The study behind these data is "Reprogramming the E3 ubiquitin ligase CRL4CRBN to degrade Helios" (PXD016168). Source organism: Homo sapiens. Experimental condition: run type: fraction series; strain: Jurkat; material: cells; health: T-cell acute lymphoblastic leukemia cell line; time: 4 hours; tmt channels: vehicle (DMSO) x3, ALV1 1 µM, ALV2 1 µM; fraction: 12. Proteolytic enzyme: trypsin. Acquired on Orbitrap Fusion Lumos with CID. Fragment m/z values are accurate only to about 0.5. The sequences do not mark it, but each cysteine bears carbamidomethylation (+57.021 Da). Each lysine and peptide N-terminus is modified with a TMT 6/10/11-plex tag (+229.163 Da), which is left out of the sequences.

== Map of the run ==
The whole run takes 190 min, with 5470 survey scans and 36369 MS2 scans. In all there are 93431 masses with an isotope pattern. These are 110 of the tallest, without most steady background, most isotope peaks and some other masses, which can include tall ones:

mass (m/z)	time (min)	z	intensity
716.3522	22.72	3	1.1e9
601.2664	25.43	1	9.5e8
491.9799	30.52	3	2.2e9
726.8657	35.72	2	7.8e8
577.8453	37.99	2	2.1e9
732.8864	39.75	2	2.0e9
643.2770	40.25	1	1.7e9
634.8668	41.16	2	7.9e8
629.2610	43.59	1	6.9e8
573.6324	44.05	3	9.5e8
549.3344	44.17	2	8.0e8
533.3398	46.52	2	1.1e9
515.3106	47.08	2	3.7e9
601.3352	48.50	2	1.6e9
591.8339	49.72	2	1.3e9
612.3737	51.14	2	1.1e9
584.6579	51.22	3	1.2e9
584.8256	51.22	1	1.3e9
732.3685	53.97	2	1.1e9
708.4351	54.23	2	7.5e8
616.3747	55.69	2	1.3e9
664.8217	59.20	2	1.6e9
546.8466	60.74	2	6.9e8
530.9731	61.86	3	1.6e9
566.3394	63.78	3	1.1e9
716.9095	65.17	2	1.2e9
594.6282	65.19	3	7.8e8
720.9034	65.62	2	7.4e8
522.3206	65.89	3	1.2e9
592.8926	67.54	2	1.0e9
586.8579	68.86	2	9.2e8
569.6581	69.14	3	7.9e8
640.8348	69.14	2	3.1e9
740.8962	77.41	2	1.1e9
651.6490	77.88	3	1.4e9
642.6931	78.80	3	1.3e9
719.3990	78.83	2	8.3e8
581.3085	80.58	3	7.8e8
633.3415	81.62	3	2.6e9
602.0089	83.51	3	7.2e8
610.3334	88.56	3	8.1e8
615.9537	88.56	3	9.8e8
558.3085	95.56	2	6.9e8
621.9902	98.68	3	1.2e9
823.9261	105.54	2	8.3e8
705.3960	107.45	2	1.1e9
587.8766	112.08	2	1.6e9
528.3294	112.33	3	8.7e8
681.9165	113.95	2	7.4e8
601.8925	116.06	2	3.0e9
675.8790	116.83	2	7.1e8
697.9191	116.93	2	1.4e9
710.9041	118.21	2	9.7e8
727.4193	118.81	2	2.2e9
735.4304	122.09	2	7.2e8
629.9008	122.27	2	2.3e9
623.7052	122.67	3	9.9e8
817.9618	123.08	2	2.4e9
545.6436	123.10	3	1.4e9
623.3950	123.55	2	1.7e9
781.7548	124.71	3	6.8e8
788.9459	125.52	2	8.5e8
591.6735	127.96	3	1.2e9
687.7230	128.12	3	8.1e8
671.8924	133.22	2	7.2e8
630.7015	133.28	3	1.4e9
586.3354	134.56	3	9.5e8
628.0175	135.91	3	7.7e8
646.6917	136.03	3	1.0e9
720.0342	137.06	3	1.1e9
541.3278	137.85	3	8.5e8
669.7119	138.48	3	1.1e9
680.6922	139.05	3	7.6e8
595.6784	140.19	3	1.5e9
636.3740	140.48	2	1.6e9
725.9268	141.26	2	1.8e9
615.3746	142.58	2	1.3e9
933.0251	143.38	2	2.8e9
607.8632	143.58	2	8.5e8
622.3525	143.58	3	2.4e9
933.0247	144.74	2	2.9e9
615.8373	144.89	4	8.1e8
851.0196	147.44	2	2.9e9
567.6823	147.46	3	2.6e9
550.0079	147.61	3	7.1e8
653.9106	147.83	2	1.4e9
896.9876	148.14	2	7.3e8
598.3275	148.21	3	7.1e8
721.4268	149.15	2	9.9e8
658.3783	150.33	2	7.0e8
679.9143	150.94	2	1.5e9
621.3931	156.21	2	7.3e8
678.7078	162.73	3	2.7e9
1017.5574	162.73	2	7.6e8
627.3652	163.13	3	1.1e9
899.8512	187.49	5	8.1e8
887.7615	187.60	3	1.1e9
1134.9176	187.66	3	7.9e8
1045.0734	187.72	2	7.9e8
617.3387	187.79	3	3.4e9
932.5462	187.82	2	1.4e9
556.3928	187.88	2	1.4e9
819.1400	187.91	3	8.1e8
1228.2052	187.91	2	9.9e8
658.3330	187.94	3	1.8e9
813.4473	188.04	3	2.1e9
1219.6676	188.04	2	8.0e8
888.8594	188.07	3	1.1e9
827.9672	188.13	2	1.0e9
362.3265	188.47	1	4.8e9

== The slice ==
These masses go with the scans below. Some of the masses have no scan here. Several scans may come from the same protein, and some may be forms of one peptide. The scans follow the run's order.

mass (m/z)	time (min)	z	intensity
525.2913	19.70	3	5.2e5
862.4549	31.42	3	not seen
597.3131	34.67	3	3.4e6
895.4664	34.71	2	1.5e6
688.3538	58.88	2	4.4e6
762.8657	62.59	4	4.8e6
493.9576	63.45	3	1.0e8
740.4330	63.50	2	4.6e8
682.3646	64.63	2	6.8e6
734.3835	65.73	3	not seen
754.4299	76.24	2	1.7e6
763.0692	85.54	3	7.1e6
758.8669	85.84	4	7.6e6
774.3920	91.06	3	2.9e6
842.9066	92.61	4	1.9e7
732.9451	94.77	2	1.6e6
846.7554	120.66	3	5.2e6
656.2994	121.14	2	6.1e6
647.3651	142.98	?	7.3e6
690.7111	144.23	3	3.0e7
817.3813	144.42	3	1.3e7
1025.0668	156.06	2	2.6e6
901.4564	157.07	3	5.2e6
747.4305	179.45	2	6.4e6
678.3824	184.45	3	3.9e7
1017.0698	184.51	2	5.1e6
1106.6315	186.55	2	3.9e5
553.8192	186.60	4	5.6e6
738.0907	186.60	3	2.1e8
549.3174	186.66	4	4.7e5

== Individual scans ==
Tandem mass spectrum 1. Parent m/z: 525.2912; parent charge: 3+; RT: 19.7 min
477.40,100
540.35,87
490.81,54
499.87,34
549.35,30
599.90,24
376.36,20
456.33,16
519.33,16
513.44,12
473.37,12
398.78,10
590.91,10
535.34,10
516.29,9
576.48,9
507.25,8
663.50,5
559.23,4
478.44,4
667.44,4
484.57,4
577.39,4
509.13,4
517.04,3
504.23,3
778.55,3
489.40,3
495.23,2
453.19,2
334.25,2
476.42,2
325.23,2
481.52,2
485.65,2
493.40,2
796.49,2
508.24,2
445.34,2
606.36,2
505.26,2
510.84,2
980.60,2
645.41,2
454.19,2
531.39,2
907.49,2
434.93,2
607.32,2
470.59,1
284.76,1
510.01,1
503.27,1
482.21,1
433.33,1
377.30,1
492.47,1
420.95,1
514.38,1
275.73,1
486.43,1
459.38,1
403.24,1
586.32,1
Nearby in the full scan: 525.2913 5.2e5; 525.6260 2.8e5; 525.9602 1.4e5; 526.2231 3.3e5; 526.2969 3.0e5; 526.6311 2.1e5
Peak annotations: 376.36 [y1 +K], 477.40 [y2 +T], 576.48 [y3 +V], 663.50 [y4 +S], 778.55 [y5 +D], 667.44 [b4], 334.25 [b4 2+], 796.49 [b5 +E], 398.78 [b5 2+], 456.33 [b6 2+ +D], 499.87 [b7 2+ +S], 549.35 [b8 2+ +V], 599.90 [b9 2+ +T], 490.81 [b7-H2O 2+], 590.91 [b9-H2O 2+], 540.35 [a3], 519.33 [precursor-H2O 3+], 377.30 [y1 M+1], 478.44 [y2 M+1], 577.39 [y3 M+1]
Matches:
  HNSVEDSVTK, 0.99
Protein: Cyclin-T1 (CCNT1, O60563)

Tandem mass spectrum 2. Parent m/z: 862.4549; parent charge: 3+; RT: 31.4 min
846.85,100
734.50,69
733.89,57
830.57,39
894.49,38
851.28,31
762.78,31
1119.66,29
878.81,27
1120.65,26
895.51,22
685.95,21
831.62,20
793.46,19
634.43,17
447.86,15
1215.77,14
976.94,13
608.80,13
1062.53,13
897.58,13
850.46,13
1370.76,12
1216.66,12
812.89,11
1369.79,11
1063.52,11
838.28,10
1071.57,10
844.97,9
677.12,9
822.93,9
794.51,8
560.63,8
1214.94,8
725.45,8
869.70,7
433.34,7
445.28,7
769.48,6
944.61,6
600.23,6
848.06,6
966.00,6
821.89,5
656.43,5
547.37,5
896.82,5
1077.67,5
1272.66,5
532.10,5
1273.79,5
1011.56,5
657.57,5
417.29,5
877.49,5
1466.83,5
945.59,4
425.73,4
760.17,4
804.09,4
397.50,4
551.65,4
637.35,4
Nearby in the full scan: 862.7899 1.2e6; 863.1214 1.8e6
Peak annotations: 433.34 [y2 +GK], 547.37 [y3 +N], 634.43 [y4 +S], 830.57 [y6 +PV], 944.61 [y7 +N], 1215.77 [y10 +PSS], 1272.66 [y11 +G], 1369.79 [y12 +P], 1466.83 [y13 +P], 733.89 [y13 2+], 762.78 [y14 2+ +G], 846.85 [y16 2+ +PA], 445.28 [b2 +SQ], 656.43 [b4 +PN], 793.46 [b5 +H], 397.50 [b5 2+], 894.49 [b6 +T], 447.86 [b6 2+], 1062.53 [b8 +PA], 1119.66 [b9 +G], 560.63 [b9 2+], 1370.76 [b12 +PPG], 878.81 [b16 2+], 976.94 [b18 2+ +PV], 877.49 [b6-NH3], 417.29 [a2], 608.80 [b10 2+ or y10 2+], 677.12 [b12-H2O 2+ or y12-NH3 2+], 794.51 [b5 M+1], 831.62 [y6 M+1], 895.51 [b6 M+1], 945.59 [y7 M+1], 1063.52 [b8 M+1], 1120.65 [b9 M+1], 1273.79 [y11 M+1]
Matches:
  SQPNHTPAGPPGPSSNPVSNGK, 0.99
Protein: SOSS complex subunit B1 (NABP2, Q9BQ15)

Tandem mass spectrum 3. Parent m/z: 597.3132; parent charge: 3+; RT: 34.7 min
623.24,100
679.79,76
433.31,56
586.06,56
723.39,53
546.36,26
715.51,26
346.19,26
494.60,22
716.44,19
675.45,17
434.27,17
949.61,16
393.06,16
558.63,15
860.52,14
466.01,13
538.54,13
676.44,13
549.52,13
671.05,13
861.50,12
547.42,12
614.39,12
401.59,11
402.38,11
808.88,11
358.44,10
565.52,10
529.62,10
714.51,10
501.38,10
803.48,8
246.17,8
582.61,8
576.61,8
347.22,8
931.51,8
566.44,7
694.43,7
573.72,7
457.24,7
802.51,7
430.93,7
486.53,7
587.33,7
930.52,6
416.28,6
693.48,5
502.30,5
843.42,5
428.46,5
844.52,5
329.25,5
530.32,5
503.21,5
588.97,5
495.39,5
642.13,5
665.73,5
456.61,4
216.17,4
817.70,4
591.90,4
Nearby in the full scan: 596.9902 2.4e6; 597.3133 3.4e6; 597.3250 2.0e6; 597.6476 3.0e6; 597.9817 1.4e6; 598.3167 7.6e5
Peak annotations: 346.19 [y3 +GNR], 433.31 [y4 +S], 546.36 [y5 +I], 675.45 [y6 +E], 803.48 [y7 +Q], 860.52 [y8 +G], 430.93 [y8 2+], 538.54 [y10 2+ +SQ], 715.51 [b5], 358.44 [b5 2+], 802.51 [b6 +S], 930.52 [b7 +Q], 466.01 [b7 2+], 558.63 [b9 2+ +GQ], 623.24 [b10 2+ +E], 679.79 [b11 2+ +I], 416.28 [y4-NH3], 549.52 [b9-H2O 2+], 494.60 [b8 2+ or y9 2+], 434.27 [y4 M+1], 547.42 [y5 M+1]
Matches:
  VASVESQGQEISGNR, 0.99
Protein: Myomegalin (PDE4DIP, Q5VU43)

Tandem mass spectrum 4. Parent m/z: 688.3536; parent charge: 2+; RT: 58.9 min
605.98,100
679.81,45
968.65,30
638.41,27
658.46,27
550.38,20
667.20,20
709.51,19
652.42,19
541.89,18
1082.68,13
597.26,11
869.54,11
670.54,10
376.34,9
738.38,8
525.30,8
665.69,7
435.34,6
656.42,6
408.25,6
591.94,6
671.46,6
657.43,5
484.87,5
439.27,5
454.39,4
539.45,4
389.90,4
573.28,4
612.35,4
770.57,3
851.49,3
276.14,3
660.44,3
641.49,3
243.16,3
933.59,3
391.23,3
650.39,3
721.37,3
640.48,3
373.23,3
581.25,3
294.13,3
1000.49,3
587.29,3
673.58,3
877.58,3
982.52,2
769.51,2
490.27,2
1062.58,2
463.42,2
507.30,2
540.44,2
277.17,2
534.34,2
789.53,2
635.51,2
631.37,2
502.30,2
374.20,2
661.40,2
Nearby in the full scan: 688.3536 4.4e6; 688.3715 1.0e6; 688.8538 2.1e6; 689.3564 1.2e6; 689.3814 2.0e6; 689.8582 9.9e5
Peak annotations: 294.13 [y2 +QF], 408.25 [y3 +N], 667.20 [y5 +CV], 738.38 [y6 +A], 454.39 [b2 +SH], 525.30 [b3 +A], 638.41 [b4 +I], 709.51 [b5 +A], 869.54 [b6 +C], 968.65 [b7 +V], 1082.68 [b8 +N], 541.89 [b8 2+], 605.98 [b9 2+ +Q], 276.14 [y2-H2O], 391.23 [y3-NH3], 490.27 [y4-NH3], 650.39 [y5-NH3], 721.37 [y6-NH3], 679.81 [precursor-H2O 2+]
Matches:
  SHAIACVNQF, 0.99
Protein: Transportin-2 (TNPO2, O14787)

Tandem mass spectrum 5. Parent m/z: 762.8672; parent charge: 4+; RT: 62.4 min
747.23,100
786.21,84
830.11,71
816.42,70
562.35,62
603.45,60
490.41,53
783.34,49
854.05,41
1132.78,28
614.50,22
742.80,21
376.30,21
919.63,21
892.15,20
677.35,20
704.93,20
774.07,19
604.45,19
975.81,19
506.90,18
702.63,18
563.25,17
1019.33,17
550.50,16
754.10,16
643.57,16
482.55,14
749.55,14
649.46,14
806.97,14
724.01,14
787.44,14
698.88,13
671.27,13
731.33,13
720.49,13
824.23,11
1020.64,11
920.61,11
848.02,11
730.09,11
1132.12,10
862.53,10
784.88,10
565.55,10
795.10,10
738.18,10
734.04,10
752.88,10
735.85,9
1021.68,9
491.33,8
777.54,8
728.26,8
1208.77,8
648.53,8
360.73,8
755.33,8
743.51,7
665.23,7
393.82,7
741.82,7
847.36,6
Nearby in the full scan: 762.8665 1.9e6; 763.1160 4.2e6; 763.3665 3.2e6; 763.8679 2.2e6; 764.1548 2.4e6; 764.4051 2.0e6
Peak annotations: 376.30 [y1 +K], 490.41 [y2 +N], 603.45 [y3 +L], 702.63 [y4 +V], 862.53 [y5 +C], 919.63 [y6 +G], 1020.64 [y7 +T], 1208.77 [y9 +ST], 747.23 [y11 2+ +HM[Oxidation]], 975.81 [y16 2+], 1019.33 [y17 2+ +S], 1132.12 [y19 2+ +PE], 830.11 [y21 3+ +SH], 562.35 [b3 +CGD], 649.46 [b4 +S], 393.82 [b5 2+ +H], 506.90 [b7 2+ +PE], 550.50 [b8 2+ +S], 648.53 [b10 2+ +PV], 847.36 [b14 2+], 783.34 [b20 3+], 816.42 [b21 3+ +V], 854.05 [b22 3+ +L], 491.33 [y2 M+1], 563.25 [b3 M+1], 604.45 [y3 M+1], 920.61 [y6 M+1], 1021.68 [y7 M+1]
Matches:
  CGDSHPESPVGFGHM[Oxidation]STTGCVLNK, 0.99
Protein: Choline/ethanolaminephosphotransferase 1 (CEPT1, Q9Y6K0)

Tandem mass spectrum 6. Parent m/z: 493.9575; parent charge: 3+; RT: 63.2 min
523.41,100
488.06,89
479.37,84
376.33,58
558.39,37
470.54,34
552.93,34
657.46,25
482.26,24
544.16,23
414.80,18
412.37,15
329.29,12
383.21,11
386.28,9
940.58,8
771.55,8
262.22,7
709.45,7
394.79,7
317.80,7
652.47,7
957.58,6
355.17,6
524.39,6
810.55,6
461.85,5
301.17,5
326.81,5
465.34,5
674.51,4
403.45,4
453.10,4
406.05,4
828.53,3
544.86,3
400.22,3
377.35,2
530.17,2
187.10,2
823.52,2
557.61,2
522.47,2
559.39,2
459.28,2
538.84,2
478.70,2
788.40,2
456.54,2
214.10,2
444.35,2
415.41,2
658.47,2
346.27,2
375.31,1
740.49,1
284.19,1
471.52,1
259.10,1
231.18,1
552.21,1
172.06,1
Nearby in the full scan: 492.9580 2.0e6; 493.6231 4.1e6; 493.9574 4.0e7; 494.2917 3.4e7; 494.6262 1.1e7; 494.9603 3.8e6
Peak annotations: 376.33 [y1 +K], 523.41 [y2 +F], 262.22 [y2 2+], 652.47 [y3 +E], 326.81 [y3 2+], 709.45 [y4 +G], 823.52 [y5 +N], 412.37 [y5 2+], 461.85 [y6 2+ +V], 558.39 [b4], 657.46 [b5 +V], 329.29 [b5 2+], 771.55 [b6 +N], 386.28 [b6 2+], 828.53 [b7 +G], 414.80 [b7 2+], 957.58 [b8 +E], 479.37 [b8 2+], 552.93 [b9 2+ +F], 810.55 [b7-H2O], 940.58 [b8-NH3], 470.54 [b8-H2O 2+], 544.16 [b9-H2O 2+], 488.06 [precursor-H2O 3+], 524.39 [y2 M+1], 559.39 [b4 M+1], 658.47 [b5 M+1]
Matches:
  GTAVVNGEFK, 0.99
Protein: Thioredoxin-dependent peroxide reductase, mitochondrial (PRDX3, P30048)

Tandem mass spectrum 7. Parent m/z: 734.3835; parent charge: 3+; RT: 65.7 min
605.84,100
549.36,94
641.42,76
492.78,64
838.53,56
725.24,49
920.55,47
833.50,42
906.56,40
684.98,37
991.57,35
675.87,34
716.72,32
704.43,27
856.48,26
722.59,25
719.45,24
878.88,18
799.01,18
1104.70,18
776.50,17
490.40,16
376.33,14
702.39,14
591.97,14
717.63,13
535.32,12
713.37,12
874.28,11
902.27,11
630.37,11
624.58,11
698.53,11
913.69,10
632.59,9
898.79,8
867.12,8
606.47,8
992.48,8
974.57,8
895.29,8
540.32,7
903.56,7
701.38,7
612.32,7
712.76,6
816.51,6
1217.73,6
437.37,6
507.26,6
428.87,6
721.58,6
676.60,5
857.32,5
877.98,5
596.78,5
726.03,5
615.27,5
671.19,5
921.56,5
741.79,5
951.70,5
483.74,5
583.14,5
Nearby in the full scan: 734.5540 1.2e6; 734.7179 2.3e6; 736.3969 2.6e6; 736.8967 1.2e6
Peak annotations: 376.33 [y1 +K], 490.40 [y2 +N], 776.50 [y5 +GND], 833.50 [y6 +G], 920.55 [y7 +S], 991.57 [y8 +A], 1104.70 [y9 +L], 1217.73 [y10 +L], 428.87 [b5 2+], 492.78 [b6 2+ +Q], 549.36 [b7 2+ +L], 605.84 [b8 2+ +L], 641.42 [b9 2+ +A], 684.98 [b10 2+ +S], 713.37 [b11 2+ +G], 799.01 [b13 2+ +GN], 913.69 [b15 2+ +DN], 816.51 [y6-NH3], 903.56 [y7-NH3], 974.57 [y8-NH3], 838.53 [b5-H2O], 632.59 [b9-H2O 2+], 704.43 [b11-H2O 2+], 702.39 [y4-NH3 or b4-NH3], 719.45 [y4 or b4], 856.48 [b5 or b14 2+], 921.56 [y7 M+1], 992.48 [y8 M+1]
Matches:
  WSTDHQLLASGGNDNK, 0.99
Protein: Fizzy-related protein homolog (FZR1, Q9UM11)

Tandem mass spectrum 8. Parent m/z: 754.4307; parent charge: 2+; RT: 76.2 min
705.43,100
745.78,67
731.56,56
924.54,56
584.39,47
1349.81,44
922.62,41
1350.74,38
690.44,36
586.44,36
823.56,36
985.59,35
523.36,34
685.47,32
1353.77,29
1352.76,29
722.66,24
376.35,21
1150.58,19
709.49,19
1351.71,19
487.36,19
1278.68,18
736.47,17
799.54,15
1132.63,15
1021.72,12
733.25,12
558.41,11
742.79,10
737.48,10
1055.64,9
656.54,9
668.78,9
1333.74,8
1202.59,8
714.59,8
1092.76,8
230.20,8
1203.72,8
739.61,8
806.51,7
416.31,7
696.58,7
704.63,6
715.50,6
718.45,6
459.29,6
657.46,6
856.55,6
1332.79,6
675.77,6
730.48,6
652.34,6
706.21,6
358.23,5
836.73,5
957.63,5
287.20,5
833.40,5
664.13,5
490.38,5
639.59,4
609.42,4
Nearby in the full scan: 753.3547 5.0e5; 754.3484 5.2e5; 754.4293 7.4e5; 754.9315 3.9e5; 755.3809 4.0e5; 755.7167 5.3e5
Relative to scan 6, the neutral mass is about 28.00 Da heavier. Shared peaks include that scan's y1, y2, y3, y4 and y5. Shifted by that mass: scan 6's b4 to 586.44, b5 to 685.47, b6 to 799.54, b7 to 856.55, b8 to 985.59.
Peak annotations: 376.35 [y1 +K], 523.36 [y2 +F], 652.34 [y3 +E], 709.49 [y4 +G], 823.56 [y5 +N], 922.62 [y6 +V], 1021.72 [y7 +V], 1092.76 [y8 +A], 287.20 [b1 +G], 416.31 [b2 +T[Formyl]], 487.36 [b3 +A], 586.44 [b4 +V], 685.47 [b5 +V], 799.54 [b6 +N], 856.55 [b7 +G], 985.59 [b8 +E], 1132.63 [b9 +F], 806.51 [y5-NH3], 459.29 [a3], 558.41 [a4], 957.63 [a8], 745.78 [precursor-H2O 2+]
Matches:
  GT[Formyl]AVVNGEFK, 0.90
Protein: Thioredoxin-dependent peroxide reductase, mitochondrial (PRDX3, P30048)

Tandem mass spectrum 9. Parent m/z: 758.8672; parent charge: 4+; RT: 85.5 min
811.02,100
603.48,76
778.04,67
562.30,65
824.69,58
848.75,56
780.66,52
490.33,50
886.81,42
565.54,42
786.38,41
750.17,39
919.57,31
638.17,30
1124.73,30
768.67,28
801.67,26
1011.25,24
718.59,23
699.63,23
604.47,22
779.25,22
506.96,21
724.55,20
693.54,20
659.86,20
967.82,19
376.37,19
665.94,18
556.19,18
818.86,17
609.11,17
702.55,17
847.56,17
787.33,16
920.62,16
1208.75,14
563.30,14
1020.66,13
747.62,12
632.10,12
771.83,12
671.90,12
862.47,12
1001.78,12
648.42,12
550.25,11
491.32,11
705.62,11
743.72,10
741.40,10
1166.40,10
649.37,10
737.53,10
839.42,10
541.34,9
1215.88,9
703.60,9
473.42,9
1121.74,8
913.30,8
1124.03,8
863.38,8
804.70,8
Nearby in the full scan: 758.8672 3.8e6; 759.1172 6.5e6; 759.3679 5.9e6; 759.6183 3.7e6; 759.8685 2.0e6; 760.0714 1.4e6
Relative to scan 5, the neutral mass is about 16.00 Da lighter. Recurring here: that scan's y1, y2, y3, y4, y5, y6, y7 and y9. Moved by the same mass, divided by the ion's charge: that scan's b20 3+ to 778.04, b21 3+ to 811.02, b22 3+ to 848.75, y16 2+ to 967.82, y17 2+ to 1011.25.
Peak annotations: 376.37 [y1 +K], 490.33 [y2 +N], 603.48 [y3 +L], 702.55 [y4 +V], 862.47 [y5 +C], 919.57 [y6 +G], 1020.66 [y7 +T], 1121.74 [y8 +T], 1208.75 [y9 +S], 967.82 [y16 2+], 1011.25 [y17 2+ +S], 1124.03 [y19 2+ +PE], 824.69 [y21 3+ +SH], 562.30 [b3 +CGD], 786.38 [b5 +SH], 506.96 [b7 2+ +PE], 550.25 [b8 2+ +S], 648.42 [b10 2+ +PV], 847.56 [b14 2+], 565.54 [b14 3+], 638.17 [b16 3+ +MS], 778.04 [b20 3+], 1215.88 [b21 2+ +V], 811.02 [b21 3+], 848.75 [b22 3+ +L], 886.81 [b23 3+ +N], 741.40 [b12-H2O 2+], 804.70 [b21-H2O 3+], 750.17 [b12 2+ or y19 3+], 491.32 [y2 M+1], 563.30 [b3 M+1], 604.47 [y3 M+1], 703.60 [y4 M+1], 787.33 [b5 M+1], 863.38 [y5 M+1], 920.62 [y6 M+1]
Matches:
  CGDSHPESPVGFGHMSTTGCVLNK, 0.99
Protein: Choline/ethanolaminephosphotransferase 1 (CEPT1, Q9Y6K0)

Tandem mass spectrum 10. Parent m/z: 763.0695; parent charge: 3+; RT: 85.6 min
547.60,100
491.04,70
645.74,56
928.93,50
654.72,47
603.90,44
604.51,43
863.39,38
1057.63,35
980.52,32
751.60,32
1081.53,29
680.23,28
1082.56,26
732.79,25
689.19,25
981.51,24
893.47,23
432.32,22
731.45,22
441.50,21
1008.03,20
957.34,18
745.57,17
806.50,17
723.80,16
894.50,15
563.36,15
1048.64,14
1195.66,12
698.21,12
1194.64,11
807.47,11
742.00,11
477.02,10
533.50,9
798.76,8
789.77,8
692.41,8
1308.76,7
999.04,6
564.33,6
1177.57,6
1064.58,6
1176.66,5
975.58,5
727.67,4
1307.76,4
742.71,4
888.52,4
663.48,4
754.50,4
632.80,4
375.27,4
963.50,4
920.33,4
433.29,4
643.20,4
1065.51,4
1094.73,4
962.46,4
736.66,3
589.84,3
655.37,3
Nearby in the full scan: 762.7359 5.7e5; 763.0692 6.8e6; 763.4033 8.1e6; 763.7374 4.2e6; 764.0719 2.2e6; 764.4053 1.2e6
Peak annotations: 375.27 [y3 +TVR], 432.32 [y4 +G], 563.36 [y5 +M], 692.41 [y6 +E], 806.50 [y7 +N], 893.47 [y8 +S], 980.52 [y9 +S], 1081.53 [y10 +T], 1194.64 [y11 +L], 441.50 [b6 2+], 547.60 [b8 2+ +VL], 603.90 [b9 2+ +L], 698.21 [b11 2+ +TS], 798.76 [b13 2+ +SN], 863.39 [b14 2+ +E], 928.93 [b15 2+ +M], 957.34 [b16 2+ +G], 1064.58 [y10-NH3], 1176.66 [y11-H2O], 1177.57 [y11-NH3], 689.19 [b11-H2O 2+], 491.04 [y9 2+ or b7 2+], 654.72 [b10 2+ or y12 2+], 433.29 [y4 M+1], 564.33 [y5 M+1], 807.47 [y7 M+1], 894.50 [y8 M+1], 981.51 [y9 M+1], 1065.51 [y10-NH3 M+1]
Matches:
  LHEGSQVLLTSSNEMGTVR, 0.99
Protein: CAP-Gly domain-containing linker protein 4 (CLIP4, Q8N3C7)

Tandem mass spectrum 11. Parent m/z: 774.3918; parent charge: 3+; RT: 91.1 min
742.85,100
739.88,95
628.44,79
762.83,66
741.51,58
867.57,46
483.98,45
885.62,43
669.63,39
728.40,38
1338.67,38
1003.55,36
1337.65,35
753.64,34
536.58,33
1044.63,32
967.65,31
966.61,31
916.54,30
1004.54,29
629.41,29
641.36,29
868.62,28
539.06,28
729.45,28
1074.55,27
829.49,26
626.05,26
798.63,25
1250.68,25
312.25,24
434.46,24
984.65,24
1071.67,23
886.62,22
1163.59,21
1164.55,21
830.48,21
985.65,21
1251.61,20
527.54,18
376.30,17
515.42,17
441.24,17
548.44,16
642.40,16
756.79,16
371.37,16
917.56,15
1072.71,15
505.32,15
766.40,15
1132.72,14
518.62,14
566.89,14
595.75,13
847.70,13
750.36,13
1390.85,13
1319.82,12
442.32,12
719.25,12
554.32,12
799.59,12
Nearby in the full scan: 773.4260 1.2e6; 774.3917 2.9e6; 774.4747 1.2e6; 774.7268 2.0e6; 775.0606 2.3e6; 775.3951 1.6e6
Peak annotations: 312.25 [y2 +HR], 441.24 [y3 +E], 554.32 [y4 +L], 641.36 [y5 +S], 728.40 [y6 +S], 829.49 [y7 +T], 916.54 [y8 +S], 1003.55 [y9 +S], 1163.59 [y10 +C], 1250.68 [y11 +S], 626.05 [y11 2+], 1337.65 [y12 +S], 669.63 [y12 2+], 719.25 [y13 2+ +V], 762.83 [y14 2+ +S], 847.70 [y16 2+ +LG], 515.42 [b3 +DVA], 628.44 [b4 +L], 741.51 [b5 +L], 798.63 [b6 +G], 885.62 [b7 +S], 984.65 [b8 +V], 1071.67 [b9 +S], 867.57 [b7-H2O], 966.61 [b8-H2O], 629.41 [b4 M+1], 642.40 [y5 M+1], 799.59 [b6 M+1], 868.62 [b7-H2O M+1], 886.62 [b7 M+1], 917.56 [y8 M+1], 1072.71 [b9 M+1], 1251.61 [y11 M+1]
Matches:
  DVALLGSVSSCSSTSSLEHR, 0.99
Protein: CAP-Gly domain-containing linker protein 4 (CLIP4, Q8N3C7)

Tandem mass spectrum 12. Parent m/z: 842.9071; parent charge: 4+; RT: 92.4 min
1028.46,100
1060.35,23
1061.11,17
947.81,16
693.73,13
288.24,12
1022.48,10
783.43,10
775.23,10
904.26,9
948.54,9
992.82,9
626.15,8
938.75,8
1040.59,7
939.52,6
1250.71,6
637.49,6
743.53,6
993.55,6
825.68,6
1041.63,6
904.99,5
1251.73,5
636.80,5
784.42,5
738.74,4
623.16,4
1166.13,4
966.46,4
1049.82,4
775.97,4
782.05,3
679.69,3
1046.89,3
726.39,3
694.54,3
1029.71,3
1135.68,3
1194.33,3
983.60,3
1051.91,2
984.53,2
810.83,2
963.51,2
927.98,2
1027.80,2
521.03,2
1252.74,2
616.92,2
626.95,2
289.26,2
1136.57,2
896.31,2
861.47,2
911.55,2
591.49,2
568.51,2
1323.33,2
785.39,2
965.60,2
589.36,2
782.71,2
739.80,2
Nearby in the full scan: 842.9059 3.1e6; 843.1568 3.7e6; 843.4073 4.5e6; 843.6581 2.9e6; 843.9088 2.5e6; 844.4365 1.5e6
Peak annotations: 288.24 [y2 +LR], 589.36 [y5 +DAD], 726.39 [y6 +H], 783.43 [y7 +G], 1040.59 [y10 +GSL], 1250.71 [y12 +PI], 626.15 [y12 2+], 782.05 [y15 2+ +SPQ], 992.82 [y18 2+ +YEE], 861.47 [b6], 636.80 [b9 2+ +NCH], 775.23 [b11 2+ +LY], 904.26 [b13 2+ +EE], 947.81 [b14 2+ +S], 1060.35 [b16 2+ +PQ], 693.73 [b10 2+ or y19-H2O 3+], 784.42 [y7 M+1], 1041.63 [y10 M+1], 1251.73 [y12 M+1]
Matches:
  TSNLSENCHLYEESPQPIGSLGHDADLR, 0.99
Protein: Protein TASOR (TASOR, Q9UK61)

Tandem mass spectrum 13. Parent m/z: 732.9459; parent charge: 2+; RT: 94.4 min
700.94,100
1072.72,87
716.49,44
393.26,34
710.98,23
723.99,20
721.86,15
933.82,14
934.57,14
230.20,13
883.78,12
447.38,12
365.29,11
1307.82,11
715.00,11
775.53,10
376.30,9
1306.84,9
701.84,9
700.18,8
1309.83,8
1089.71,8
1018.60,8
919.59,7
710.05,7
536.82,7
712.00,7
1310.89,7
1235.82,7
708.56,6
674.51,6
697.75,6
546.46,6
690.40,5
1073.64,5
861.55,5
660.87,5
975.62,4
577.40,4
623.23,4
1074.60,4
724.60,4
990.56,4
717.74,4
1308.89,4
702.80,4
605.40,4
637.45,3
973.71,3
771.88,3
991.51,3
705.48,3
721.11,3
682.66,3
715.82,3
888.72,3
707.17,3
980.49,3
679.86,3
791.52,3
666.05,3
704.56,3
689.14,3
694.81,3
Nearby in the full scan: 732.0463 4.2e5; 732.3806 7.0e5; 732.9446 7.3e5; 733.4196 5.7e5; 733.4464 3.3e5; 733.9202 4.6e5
Peak annotations: 376.30 [y1 +K], 447.38 [y2 +A], 546.46 [y3 +V], 674.51 [y4 +Q], 775.53 [y5 +T], 888.72 [y6 +L], 975.62 [y7 +S], 1072.72 [y8 +P], 393.26 [b1 +Y], 577.40 [b3 +PS], 690.40 [b4 +L], 791.52 [b5 +T], 919.59 [b6 +Q], 1018.60 [b7 +V], 1089.71 [b8 +A], 365.29 [a1], 723.99 [precursor-H2O 2+], 1073.64 [y8 M+1]
Matches:
  YPSLTQVAK, 0.99
Protein: Fizzy-related protein homolog (FZR1, Q9UM11)

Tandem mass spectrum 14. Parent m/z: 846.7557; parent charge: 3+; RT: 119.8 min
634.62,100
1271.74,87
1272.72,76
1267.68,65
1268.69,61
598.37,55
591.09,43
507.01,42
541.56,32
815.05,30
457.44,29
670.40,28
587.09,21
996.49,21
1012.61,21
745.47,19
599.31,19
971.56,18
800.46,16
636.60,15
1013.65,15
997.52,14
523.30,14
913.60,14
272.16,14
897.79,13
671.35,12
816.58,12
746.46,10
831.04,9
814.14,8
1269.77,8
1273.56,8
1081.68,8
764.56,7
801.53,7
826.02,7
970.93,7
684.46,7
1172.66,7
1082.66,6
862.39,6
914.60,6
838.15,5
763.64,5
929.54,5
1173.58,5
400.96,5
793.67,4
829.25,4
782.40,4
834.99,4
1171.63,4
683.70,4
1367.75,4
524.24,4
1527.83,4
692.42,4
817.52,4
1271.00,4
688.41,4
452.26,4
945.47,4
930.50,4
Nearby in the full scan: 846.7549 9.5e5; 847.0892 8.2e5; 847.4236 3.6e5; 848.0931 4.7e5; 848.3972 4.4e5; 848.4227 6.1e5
Peak annotations: 272.16 [y2 +PR], 598.37 [y5 +PND], 745.47 [y6 +F], 816.58 [y7 +A], 945.47 [y8 +E], 1267.68 [y11 +PPQ], 634.62 [y11 2+], 800.46 [b5], 913.60 [b6 +L], 457.44 [b6 2+], 1012.61 [b7 +V], 507.01 [b7 2+], 1172.66 [b8 +C], 587.09 [b8 2+], 1271.74 [b9 +V], 636.60 [b9 2+], 897.79 [b14 2+], 782.40 [b5-H2O], 599.31 [y5 M+1], 746.46 [y6 M+1], 801.53 [b5 M+1], 817.52 [y7 M+1], 914.60 [b6 M+1], 1013.65 [b7 M+1], 1173.58 [b8 M+1], 1268.69 [y11 M+1], 1272.72 [b9 M+1]
Matches:
  SPEEQLVCVPPQEAFPNDPR, 0.99
Protein: Protein TASOR (TASOR, Q9UK61)

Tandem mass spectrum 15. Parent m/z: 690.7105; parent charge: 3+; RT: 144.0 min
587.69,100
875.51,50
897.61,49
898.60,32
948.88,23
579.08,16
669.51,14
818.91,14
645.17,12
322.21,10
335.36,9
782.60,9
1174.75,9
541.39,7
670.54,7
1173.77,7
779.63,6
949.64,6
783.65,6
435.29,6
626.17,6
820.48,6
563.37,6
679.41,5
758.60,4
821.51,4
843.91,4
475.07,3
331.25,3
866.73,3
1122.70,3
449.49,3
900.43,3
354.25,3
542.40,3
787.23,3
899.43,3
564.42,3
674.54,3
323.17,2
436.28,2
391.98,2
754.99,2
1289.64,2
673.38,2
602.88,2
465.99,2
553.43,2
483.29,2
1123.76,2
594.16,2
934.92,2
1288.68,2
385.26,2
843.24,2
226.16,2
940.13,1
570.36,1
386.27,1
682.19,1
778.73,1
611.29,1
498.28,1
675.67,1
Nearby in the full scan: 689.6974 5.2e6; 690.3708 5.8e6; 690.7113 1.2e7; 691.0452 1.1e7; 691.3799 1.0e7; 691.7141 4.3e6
Peak annotations: 322.21 [y2 +FR], 435.29 [y3 +L], 563.37 [y4 +Q], 820.48 [y6 +EQ], 475.07 [y7 2+ +Q], 1173.77 [y9 +PQ], 587.69 [y9 2+], 1288.68 [y10 +D], 645.17 [y10 2+], 331.25 [b1 +T], 541.39 [b3 +PL], 669.51 [b4 +Q], 335.36 [b4 2+], 782.60 [b5 +L], 897.61 [b6 +D], 1122.70 [b8 +PQ], 818.91 [b12 2+], 948.88 [b14 2+ +LF], 673.38 [y5-H2O], 579.08 [y9-NH3 2+], 436.28 [y3 M+1], 542.40 [b3 M+1], 564.42 [y4 M+1], 670.54 [b4 M+1], 898.60 [b6 M+1], 1123.76 [b8 M+1]
Matches:
  TPLQLDPQQEQQLFR, 0.99
Protein: GAS2-like protein 1 (GAS2L1, Q99501)

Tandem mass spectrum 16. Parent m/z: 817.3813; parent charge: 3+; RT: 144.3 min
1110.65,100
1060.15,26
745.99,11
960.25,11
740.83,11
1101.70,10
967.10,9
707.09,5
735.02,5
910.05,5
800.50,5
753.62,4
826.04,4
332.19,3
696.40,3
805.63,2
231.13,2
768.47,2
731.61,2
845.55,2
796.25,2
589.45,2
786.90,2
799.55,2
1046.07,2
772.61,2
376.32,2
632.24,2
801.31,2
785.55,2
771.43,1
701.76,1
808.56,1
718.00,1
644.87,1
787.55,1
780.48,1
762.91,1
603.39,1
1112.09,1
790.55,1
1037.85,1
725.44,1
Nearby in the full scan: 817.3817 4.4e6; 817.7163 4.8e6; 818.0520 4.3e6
Peak annotations: 231.13 [y2 +PD], 332.19 [y3 +T], 800.50 [y7], 960.25 [y8 +C], 696.40 [b10 2+], 745.99 [b11 2+ +V], 826.04 [b12 2+ +C], 910.05 [b14 2+ +PA], 967.10 [b15 2+ +N], 1060.15 [b16 2+ +W], 1110.65 [b17 2+ +T], 1101.70 [b17-H2O 2+], 801.31 [y7 M+1]
Matches:
  AFQYVETHGEVCPANWTPD, 0.90
Protein: Thioredoxin-dependent peroxide reductase, mitochondrial (PRDX3, P30048)

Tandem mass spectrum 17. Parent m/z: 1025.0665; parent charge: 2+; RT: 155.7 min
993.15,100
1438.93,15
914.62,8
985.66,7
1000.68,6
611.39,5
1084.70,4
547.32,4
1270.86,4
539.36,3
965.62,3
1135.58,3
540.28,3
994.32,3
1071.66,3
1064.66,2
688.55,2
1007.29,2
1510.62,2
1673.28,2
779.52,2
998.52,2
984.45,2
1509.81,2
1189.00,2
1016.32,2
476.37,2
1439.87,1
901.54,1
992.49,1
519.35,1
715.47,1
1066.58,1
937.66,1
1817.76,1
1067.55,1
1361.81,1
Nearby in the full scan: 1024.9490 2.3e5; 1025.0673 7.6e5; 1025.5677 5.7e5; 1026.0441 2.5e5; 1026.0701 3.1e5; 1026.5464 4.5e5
Peak annotations: 688.55 [y4], 914.62 [y6 +PE], 985.66 [y7 +A], 1084.70 [y8 +V], 1270.86 [y9 +W], 1438.93 [y11 +PA], 611.39 [b3 +M[Oxidation]YA], 779.52 [b5 +PA], 965.62 [b6 +W], 1064.66 [b7 +V], 1135.58 [b8 +A], 1361.81 [b10 +PE], 1439.87 [y11 M+1]
Matches:
  M[Oxidation]YAPAWVAPEALQK, 0.99
Protein: Scaffold protein ILK (ILK, Q13418)

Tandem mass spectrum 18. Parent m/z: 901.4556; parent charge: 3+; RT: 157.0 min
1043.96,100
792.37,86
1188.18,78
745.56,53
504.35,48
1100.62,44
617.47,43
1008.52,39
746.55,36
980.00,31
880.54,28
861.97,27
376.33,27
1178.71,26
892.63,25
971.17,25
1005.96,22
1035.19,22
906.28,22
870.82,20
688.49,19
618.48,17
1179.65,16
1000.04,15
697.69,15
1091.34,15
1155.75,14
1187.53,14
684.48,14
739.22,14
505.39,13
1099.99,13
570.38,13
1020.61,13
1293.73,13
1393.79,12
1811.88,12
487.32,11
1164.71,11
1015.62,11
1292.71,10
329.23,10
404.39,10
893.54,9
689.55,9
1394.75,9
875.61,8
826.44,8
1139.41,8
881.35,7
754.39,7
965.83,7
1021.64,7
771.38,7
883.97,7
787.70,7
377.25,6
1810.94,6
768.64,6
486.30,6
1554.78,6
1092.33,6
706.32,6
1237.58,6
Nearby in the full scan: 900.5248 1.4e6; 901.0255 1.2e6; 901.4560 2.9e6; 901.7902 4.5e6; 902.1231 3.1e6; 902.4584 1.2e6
Peak annotations: 376.33 [y1 +K], 504.35 [y2 +Q], 617.47 [y3 +L], 688.49 [y4 +A], 745.56 [y5 +G], 892.63 [y6 +F], 1020.61 [y8 +GA], 706.32 [y11 2+ +TCE], 570.38 [b3 +NLL], 684.48 [b4 +N], 771.38 [b5 +S], 1015.62 [b7 +ED], 1178.71 [b8 +Y], 1292.71 [b9 +N], 697.69 [b10 2+ +T], 870.82 [b13 2+ +CEG], 1810.94 [b14 +A], 906.28 [b14 2+], 1043.96 [b17 2+ +FGA], 1099.99 [b18 2+ +L], 486.30 [y2-H2O], 487.32 [y2-NH3], 875.61 [y6-NH3], 768.64 [b11-H2O 2+], 1091.34 [b18-H2O 2+], 1393.79 [b10 or y11-NH3], 377.25 [y1 M+1], 505.39 [y2 M+1], 618.48 [y3 M+1], 689.55 [y4 M+1], 893.54 [y6 M+1], 1021.64 [y8 M+1], 1179.65 [b8 M+1]
Matches:
  NLLNSEDYNTCEGAFGALQK, 0.99
Protein: Transportin-2 (TNPO2, O14787)

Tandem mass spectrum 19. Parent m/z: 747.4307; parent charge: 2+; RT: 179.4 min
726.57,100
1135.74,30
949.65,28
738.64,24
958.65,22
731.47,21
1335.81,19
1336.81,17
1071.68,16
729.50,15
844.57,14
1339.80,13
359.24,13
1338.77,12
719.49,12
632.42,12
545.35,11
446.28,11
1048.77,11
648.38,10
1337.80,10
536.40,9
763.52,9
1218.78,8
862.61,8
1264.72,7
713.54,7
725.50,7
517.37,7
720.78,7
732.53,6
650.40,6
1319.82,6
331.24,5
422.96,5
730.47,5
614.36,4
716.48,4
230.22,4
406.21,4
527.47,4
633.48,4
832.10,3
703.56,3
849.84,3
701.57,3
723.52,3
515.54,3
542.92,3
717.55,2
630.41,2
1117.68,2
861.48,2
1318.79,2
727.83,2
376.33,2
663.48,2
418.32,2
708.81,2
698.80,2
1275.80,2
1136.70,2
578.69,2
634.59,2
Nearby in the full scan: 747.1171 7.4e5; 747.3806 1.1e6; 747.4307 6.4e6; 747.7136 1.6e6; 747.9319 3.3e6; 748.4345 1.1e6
Peak annotations: 536.40 [y4], 650.40 [y5 +N], 763.52 [y6 +L], 862.61 [y7 +V], 949.65 [y8 +S], 1048.77 [y9 +V], 1135.74 [y10 +S], 359.24 [b1 +E], 446.28 [b2 +S], 545.35 [b3 +V], 632.42 [b4 +S], 731.47 [b5 +V], 844.57 [b6 +L], 958.65 [b7 +N], 1071.68 [b8 +L], 1218.78 [b9 +F], 1319.82 [b10 +T], 406.21 [y3-NH3], 1117.68 [y10-H2O], 527.47 [b3-H2O], 614.36 [b4-H2O], 713.54 [b5-H2O], 331.24 [a1], 418.32 [a2], 517.37 [a3], 703.56 [a5], 738.64 [precursor-H2O 2+], 732.53 [b5 M+1], 1136.70 [y10 M+1]
Matches:
  ESVSVLNLFTR, 0.99
Protein: Fizzy-related protein homolog (FZR1, Q9UM11)

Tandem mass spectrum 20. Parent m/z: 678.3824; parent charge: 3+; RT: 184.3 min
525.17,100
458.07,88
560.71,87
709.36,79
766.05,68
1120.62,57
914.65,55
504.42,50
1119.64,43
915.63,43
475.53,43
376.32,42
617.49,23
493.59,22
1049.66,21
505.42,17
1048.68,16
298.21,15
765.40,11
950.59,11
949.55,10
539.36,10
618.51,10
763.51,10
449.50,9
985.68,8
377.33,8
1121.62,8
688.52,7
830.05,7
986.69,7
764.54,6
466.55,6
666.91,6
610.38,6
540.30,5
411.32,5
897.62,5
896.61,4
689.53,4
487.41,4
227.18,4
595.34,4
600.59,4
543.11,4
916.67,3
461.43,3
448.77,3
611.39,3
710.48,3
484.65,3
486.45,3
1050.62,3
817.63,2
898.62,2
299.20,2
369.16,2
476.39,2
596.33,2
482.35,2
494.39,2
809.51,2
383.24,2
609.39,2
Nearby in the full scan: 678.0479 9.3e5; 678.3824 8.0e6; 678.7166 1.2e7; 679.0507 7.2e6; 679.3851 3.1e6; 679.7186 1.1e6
Compared with scan 17, the neutral mass is about 15.99 Da lighter. The peaks in common include scan 17's y4, y6 and y7. Moved by the same mass: that scan's b3 to 595.34, b5 to 763.51, b6 to 949.55, b7 to 1048.68, b8 to 1119.64.
Peak annotations: 376.32 [y1 +K], 504.42 [y2 +Q], 617.49 [y3 +L], 688.52 [y4 +A], 817.63 [y5 +E], 914.65 [y6 +P], 458.07 [y6 2+], 985.68 [y7 +A], 493.59 [y7 2+], 543.11 [y8 2+ +V], 595.34 [b3 +MYA], 298.21 [b3 2+], 763.51 [b5 +PA], 949.55 [b6 +W], 475.53 [b6 2+], 1048.68 [b7 +V], 525.17 [b7 2+], 1119.64 [b8 +A], 560.71 [b8 2+], 709.36 [b11 2+ +PEA], 765.40 [b12 2+ +L], 486.45 [y2-H2O], 487.41 [y2-NH3], 896.61 [y6-H2O], 897.62 [y6-NH3], 377.33 [y1 M+1], 505.42 [y2 M+1], 596.33 [b3 M+1], 618.51 [y3 M+1], 689.53 [y4 M+1], 898.62 [y6-NH3 M+1]
Matches:
  MYAPAWVAPEALQK, 0.99
Protein: Scaffold protein ILK (ILK, Q13418)

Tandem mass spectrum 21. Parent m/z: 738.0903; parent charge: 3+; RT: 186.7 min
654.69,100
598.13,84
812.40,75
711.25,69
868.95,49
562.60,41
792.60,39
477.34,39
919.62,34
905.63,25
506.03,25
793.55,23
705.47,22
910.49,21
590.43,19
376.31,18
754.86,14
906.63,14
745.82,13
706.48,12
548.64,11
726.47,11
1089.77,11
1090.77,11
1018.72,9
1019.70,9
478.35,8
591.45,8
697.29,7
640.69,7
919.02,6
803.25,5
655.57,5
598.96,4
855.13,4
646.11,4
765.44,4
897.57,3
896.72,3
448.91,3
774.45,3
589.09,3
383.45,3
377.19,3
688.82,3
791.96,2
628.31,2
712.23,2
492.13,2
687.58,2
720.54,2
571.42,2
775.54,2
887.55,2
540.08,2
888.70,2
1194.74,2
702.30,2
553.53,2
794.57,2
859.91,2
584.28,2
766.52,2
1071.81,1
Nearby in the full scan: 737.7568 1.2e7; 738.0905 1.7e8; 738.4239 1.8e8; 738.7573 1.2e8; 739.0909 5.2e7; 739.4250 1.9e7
Peak annotations: 376.31 [y1 +K], 477.34 [y2 +T], 590.43 [y3 +L], 705.47 [y4 +D], 792.60 [y5 +S], 905.63 [y6 +L], 1018.72 [y7 +L], 1089.77 [y8 +A], 571.42 [b4], 628.31 [b5 +G], 765.44 [b6 +H], 448.91 [b7 2+ +M], 506.03 [b8 2+ +N], 562.60 [b9 2+ +I], 1194.74 [b10 +A], 598.13 [b10 2+], 654.69 [b11 2+ +L], 711.25 [b12 2+ +L], 754.86 [b13 2+ +S], 812.40 [b14 2+ +D], 868.95 [b15 2+ +L], 919.02 [b16 2+ +T], 774.45 [y5-H2O], 887.55 [y6-H2O], 897.57 [y15-H2O 2+], 910.49 [b16-NH3 2+ or b16-H2O 2+], 377.19 [y1 M+1], 478.35 [y2 M+1], 591.45 [y3 M+1], 706.48 [y4 M+1], 766.52 [b6 M+1], 793.55 [y5 M+1]
Matches:
  NGGLGHMNIALLSDLTK, 0.99
Protein: Thioredoxin-dependent peroxide reductase, mitochondrial (PRDX3, P30048)

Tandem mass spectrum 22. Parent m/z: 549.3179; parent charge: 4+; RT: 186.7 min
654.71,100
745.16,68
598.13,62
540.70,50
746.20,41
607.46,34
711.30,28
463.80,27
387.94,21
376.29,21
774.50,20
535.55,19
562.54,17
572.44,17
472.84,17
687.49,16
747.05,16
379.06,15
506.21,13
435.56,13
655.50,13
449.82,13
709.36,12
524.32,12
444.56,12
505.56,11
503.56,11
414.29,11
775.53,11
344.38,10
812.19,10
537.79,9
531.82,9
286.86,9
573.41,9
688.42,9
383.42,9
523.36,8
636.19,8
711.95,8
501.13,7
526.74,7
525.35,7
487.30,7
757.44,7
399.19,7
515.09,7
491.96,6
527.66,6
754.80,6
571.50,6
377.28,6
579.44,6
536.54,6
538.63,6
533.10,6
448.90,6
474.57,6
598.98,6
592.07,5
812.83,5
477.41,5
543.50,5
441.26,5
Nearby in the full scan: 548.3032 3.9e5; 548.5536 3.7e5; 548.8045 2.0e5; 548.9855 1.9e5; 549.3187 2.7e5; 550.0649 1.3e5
Peak annotations: 376.29 [y1 +K], 572.44 [y3 +LT[Dehydrated]], 687.49 [y4 +D], 774.50 [y5 +S], 387.94 [y5 2+], 571.50 [b4], 562.54 [b9 2+], 598.13 [b10 2+ +A], 654.71 [b11 2+ +L], 711.30 [b12 2+ +L], 812.19 [b14 2+ +SD], 757.44 [y5-NH3], 344.38 [b1 or y4 2+], 377.28 [y1 M+1], 688.42 [y4 M+1], 775.53 [y5 M+1]
Matches:
  NGGLGHMNIALLSDLT[Dehydrated]K, 0.45
  NGGLGHMNIALLSD[Dehydrated]LTK, 0.30
  NGGLGHMNIALLS[Dehydrated]DLTK, 0.10
Same sequence; the site is what is uncertain.
Protein: Thioredoxin-dependent peroxide reductase, mitochondrial (PRDX3, P30048)

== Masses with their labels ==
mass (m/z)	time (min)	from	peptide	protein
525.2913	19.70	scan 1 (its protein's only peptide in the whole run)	HNSVEDSVTK	CCNT1 (rests on one peptide)
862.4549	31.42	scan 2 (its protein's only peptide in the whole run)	SQPNHTPAGPPGPSSNPVSNGK	NABP2 (rests on one peptide)
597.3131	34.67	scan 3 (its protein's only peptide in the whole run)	VASVESQGQEISGNR	PDE4DIP (rests on one peptide)
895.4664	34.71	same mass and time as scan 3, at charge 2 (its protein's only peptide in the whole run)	VASVESQGQEISGNR	PDE4DIP (rests on one peptide)
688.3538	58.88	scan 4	SHAIACVNQF	TNPO2
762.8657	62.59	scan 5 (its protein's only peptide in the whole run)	CGDSHPESPVGFGHM[Oxidation]STTGCVLNK	CEPT1 (rests on one peptide)
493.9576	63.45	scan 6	GTAVVNGEFK	PRDX3
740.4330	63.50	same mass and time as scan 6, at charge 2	GTAVVNGEFK	PRDX3
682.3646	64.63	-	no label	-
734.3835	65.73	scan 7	WSTDHQLLASGGNDNK	FZR1
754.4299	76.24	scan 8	GT[Formyl]AVVNGEFK	PRDX3
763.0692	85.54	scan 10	LHEGSQVLLTSSNEMGTVR	CLIP4
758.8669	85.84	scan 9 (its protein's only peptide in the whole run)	CGDSHPESPVGFGHMSTTGCVLNK	CEPT1 (rests on one peptide)
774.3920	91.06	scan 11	DVALLGSVSSCSSTSSLEHR	CLIP4
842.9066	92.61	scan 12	TSNLSENCHLYEESPQPIGSLGHDADLR	TASOR
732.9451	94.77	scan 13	YPSLTQVAK	FZR1
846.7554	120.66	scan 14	SPEEQLVCVPPQEAFPNDPR	TASOR
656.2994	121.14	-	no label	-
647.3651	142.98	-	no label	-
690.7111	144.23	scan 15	TPLQLDPQQEQQLFR	GAS2L1
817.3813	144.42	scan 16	AFQYVETHGEVCPANWTPD	PRDX3
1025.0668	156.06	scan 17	M[Oxidation]YAPAWVAPEALQK	ILK
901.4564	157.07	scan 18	NLLNSEDYNTCEGAFGALQK	TNPO2
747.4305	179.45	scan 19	ESVSVLNLFTR	FZR1
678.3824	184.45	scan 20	MYAPAWVAPEALQK	ILK
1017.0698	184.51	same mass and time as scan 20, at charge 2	MYAPAWVAPEALQK	ILK
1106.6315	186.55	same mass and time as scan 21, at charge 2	NGGLGHMNIALLSDLTK	PRDX3
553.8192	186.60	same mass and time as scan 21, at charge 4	NGGLGHMNIALLSDLTK	PRDX3
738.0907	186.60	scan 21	NGGLGHMNIALLSDLTK	PRDX3
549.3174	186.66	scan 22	NGGLGHMNIALLSDLT[Dehydrated]K (site uncertain)	PRDX3

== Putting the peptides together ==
- Scans 4 and 18: 2 peptides of Transportin-2 (TNPO2, O14787). These scans cover residues 133-152 and 190-199 of its 897 residues.
- Scans 6, 8, 16, 21 and 22: 3 peptides of Thioredoxin-dependent peroxide reductase, mitochondrial (PRDX3, P30048). These scans cover residues 74-83, 150-166 and 218-236 of its 256 residues.
- Scans 7, 13 and 19: 3 peptides of Fizzy-related protein homolog (FZR1, Q9UM11). These scans cover residues 321-336, 430-438 and 484-494 of its 496 residues.
- Scans 10 and 11: 2 peptides of CAP-Gly domain-containing linker protein 4 (CLIP4, Q8N3C7). These scans cover residues 418-437 and 623-641 of its 705 residues.
- Scans 12 and 14: 2 peptides of Protein TASOR (TASOR, Q9UK61). These scans cover residues 727-754 and 945-964 of its 1670 residues.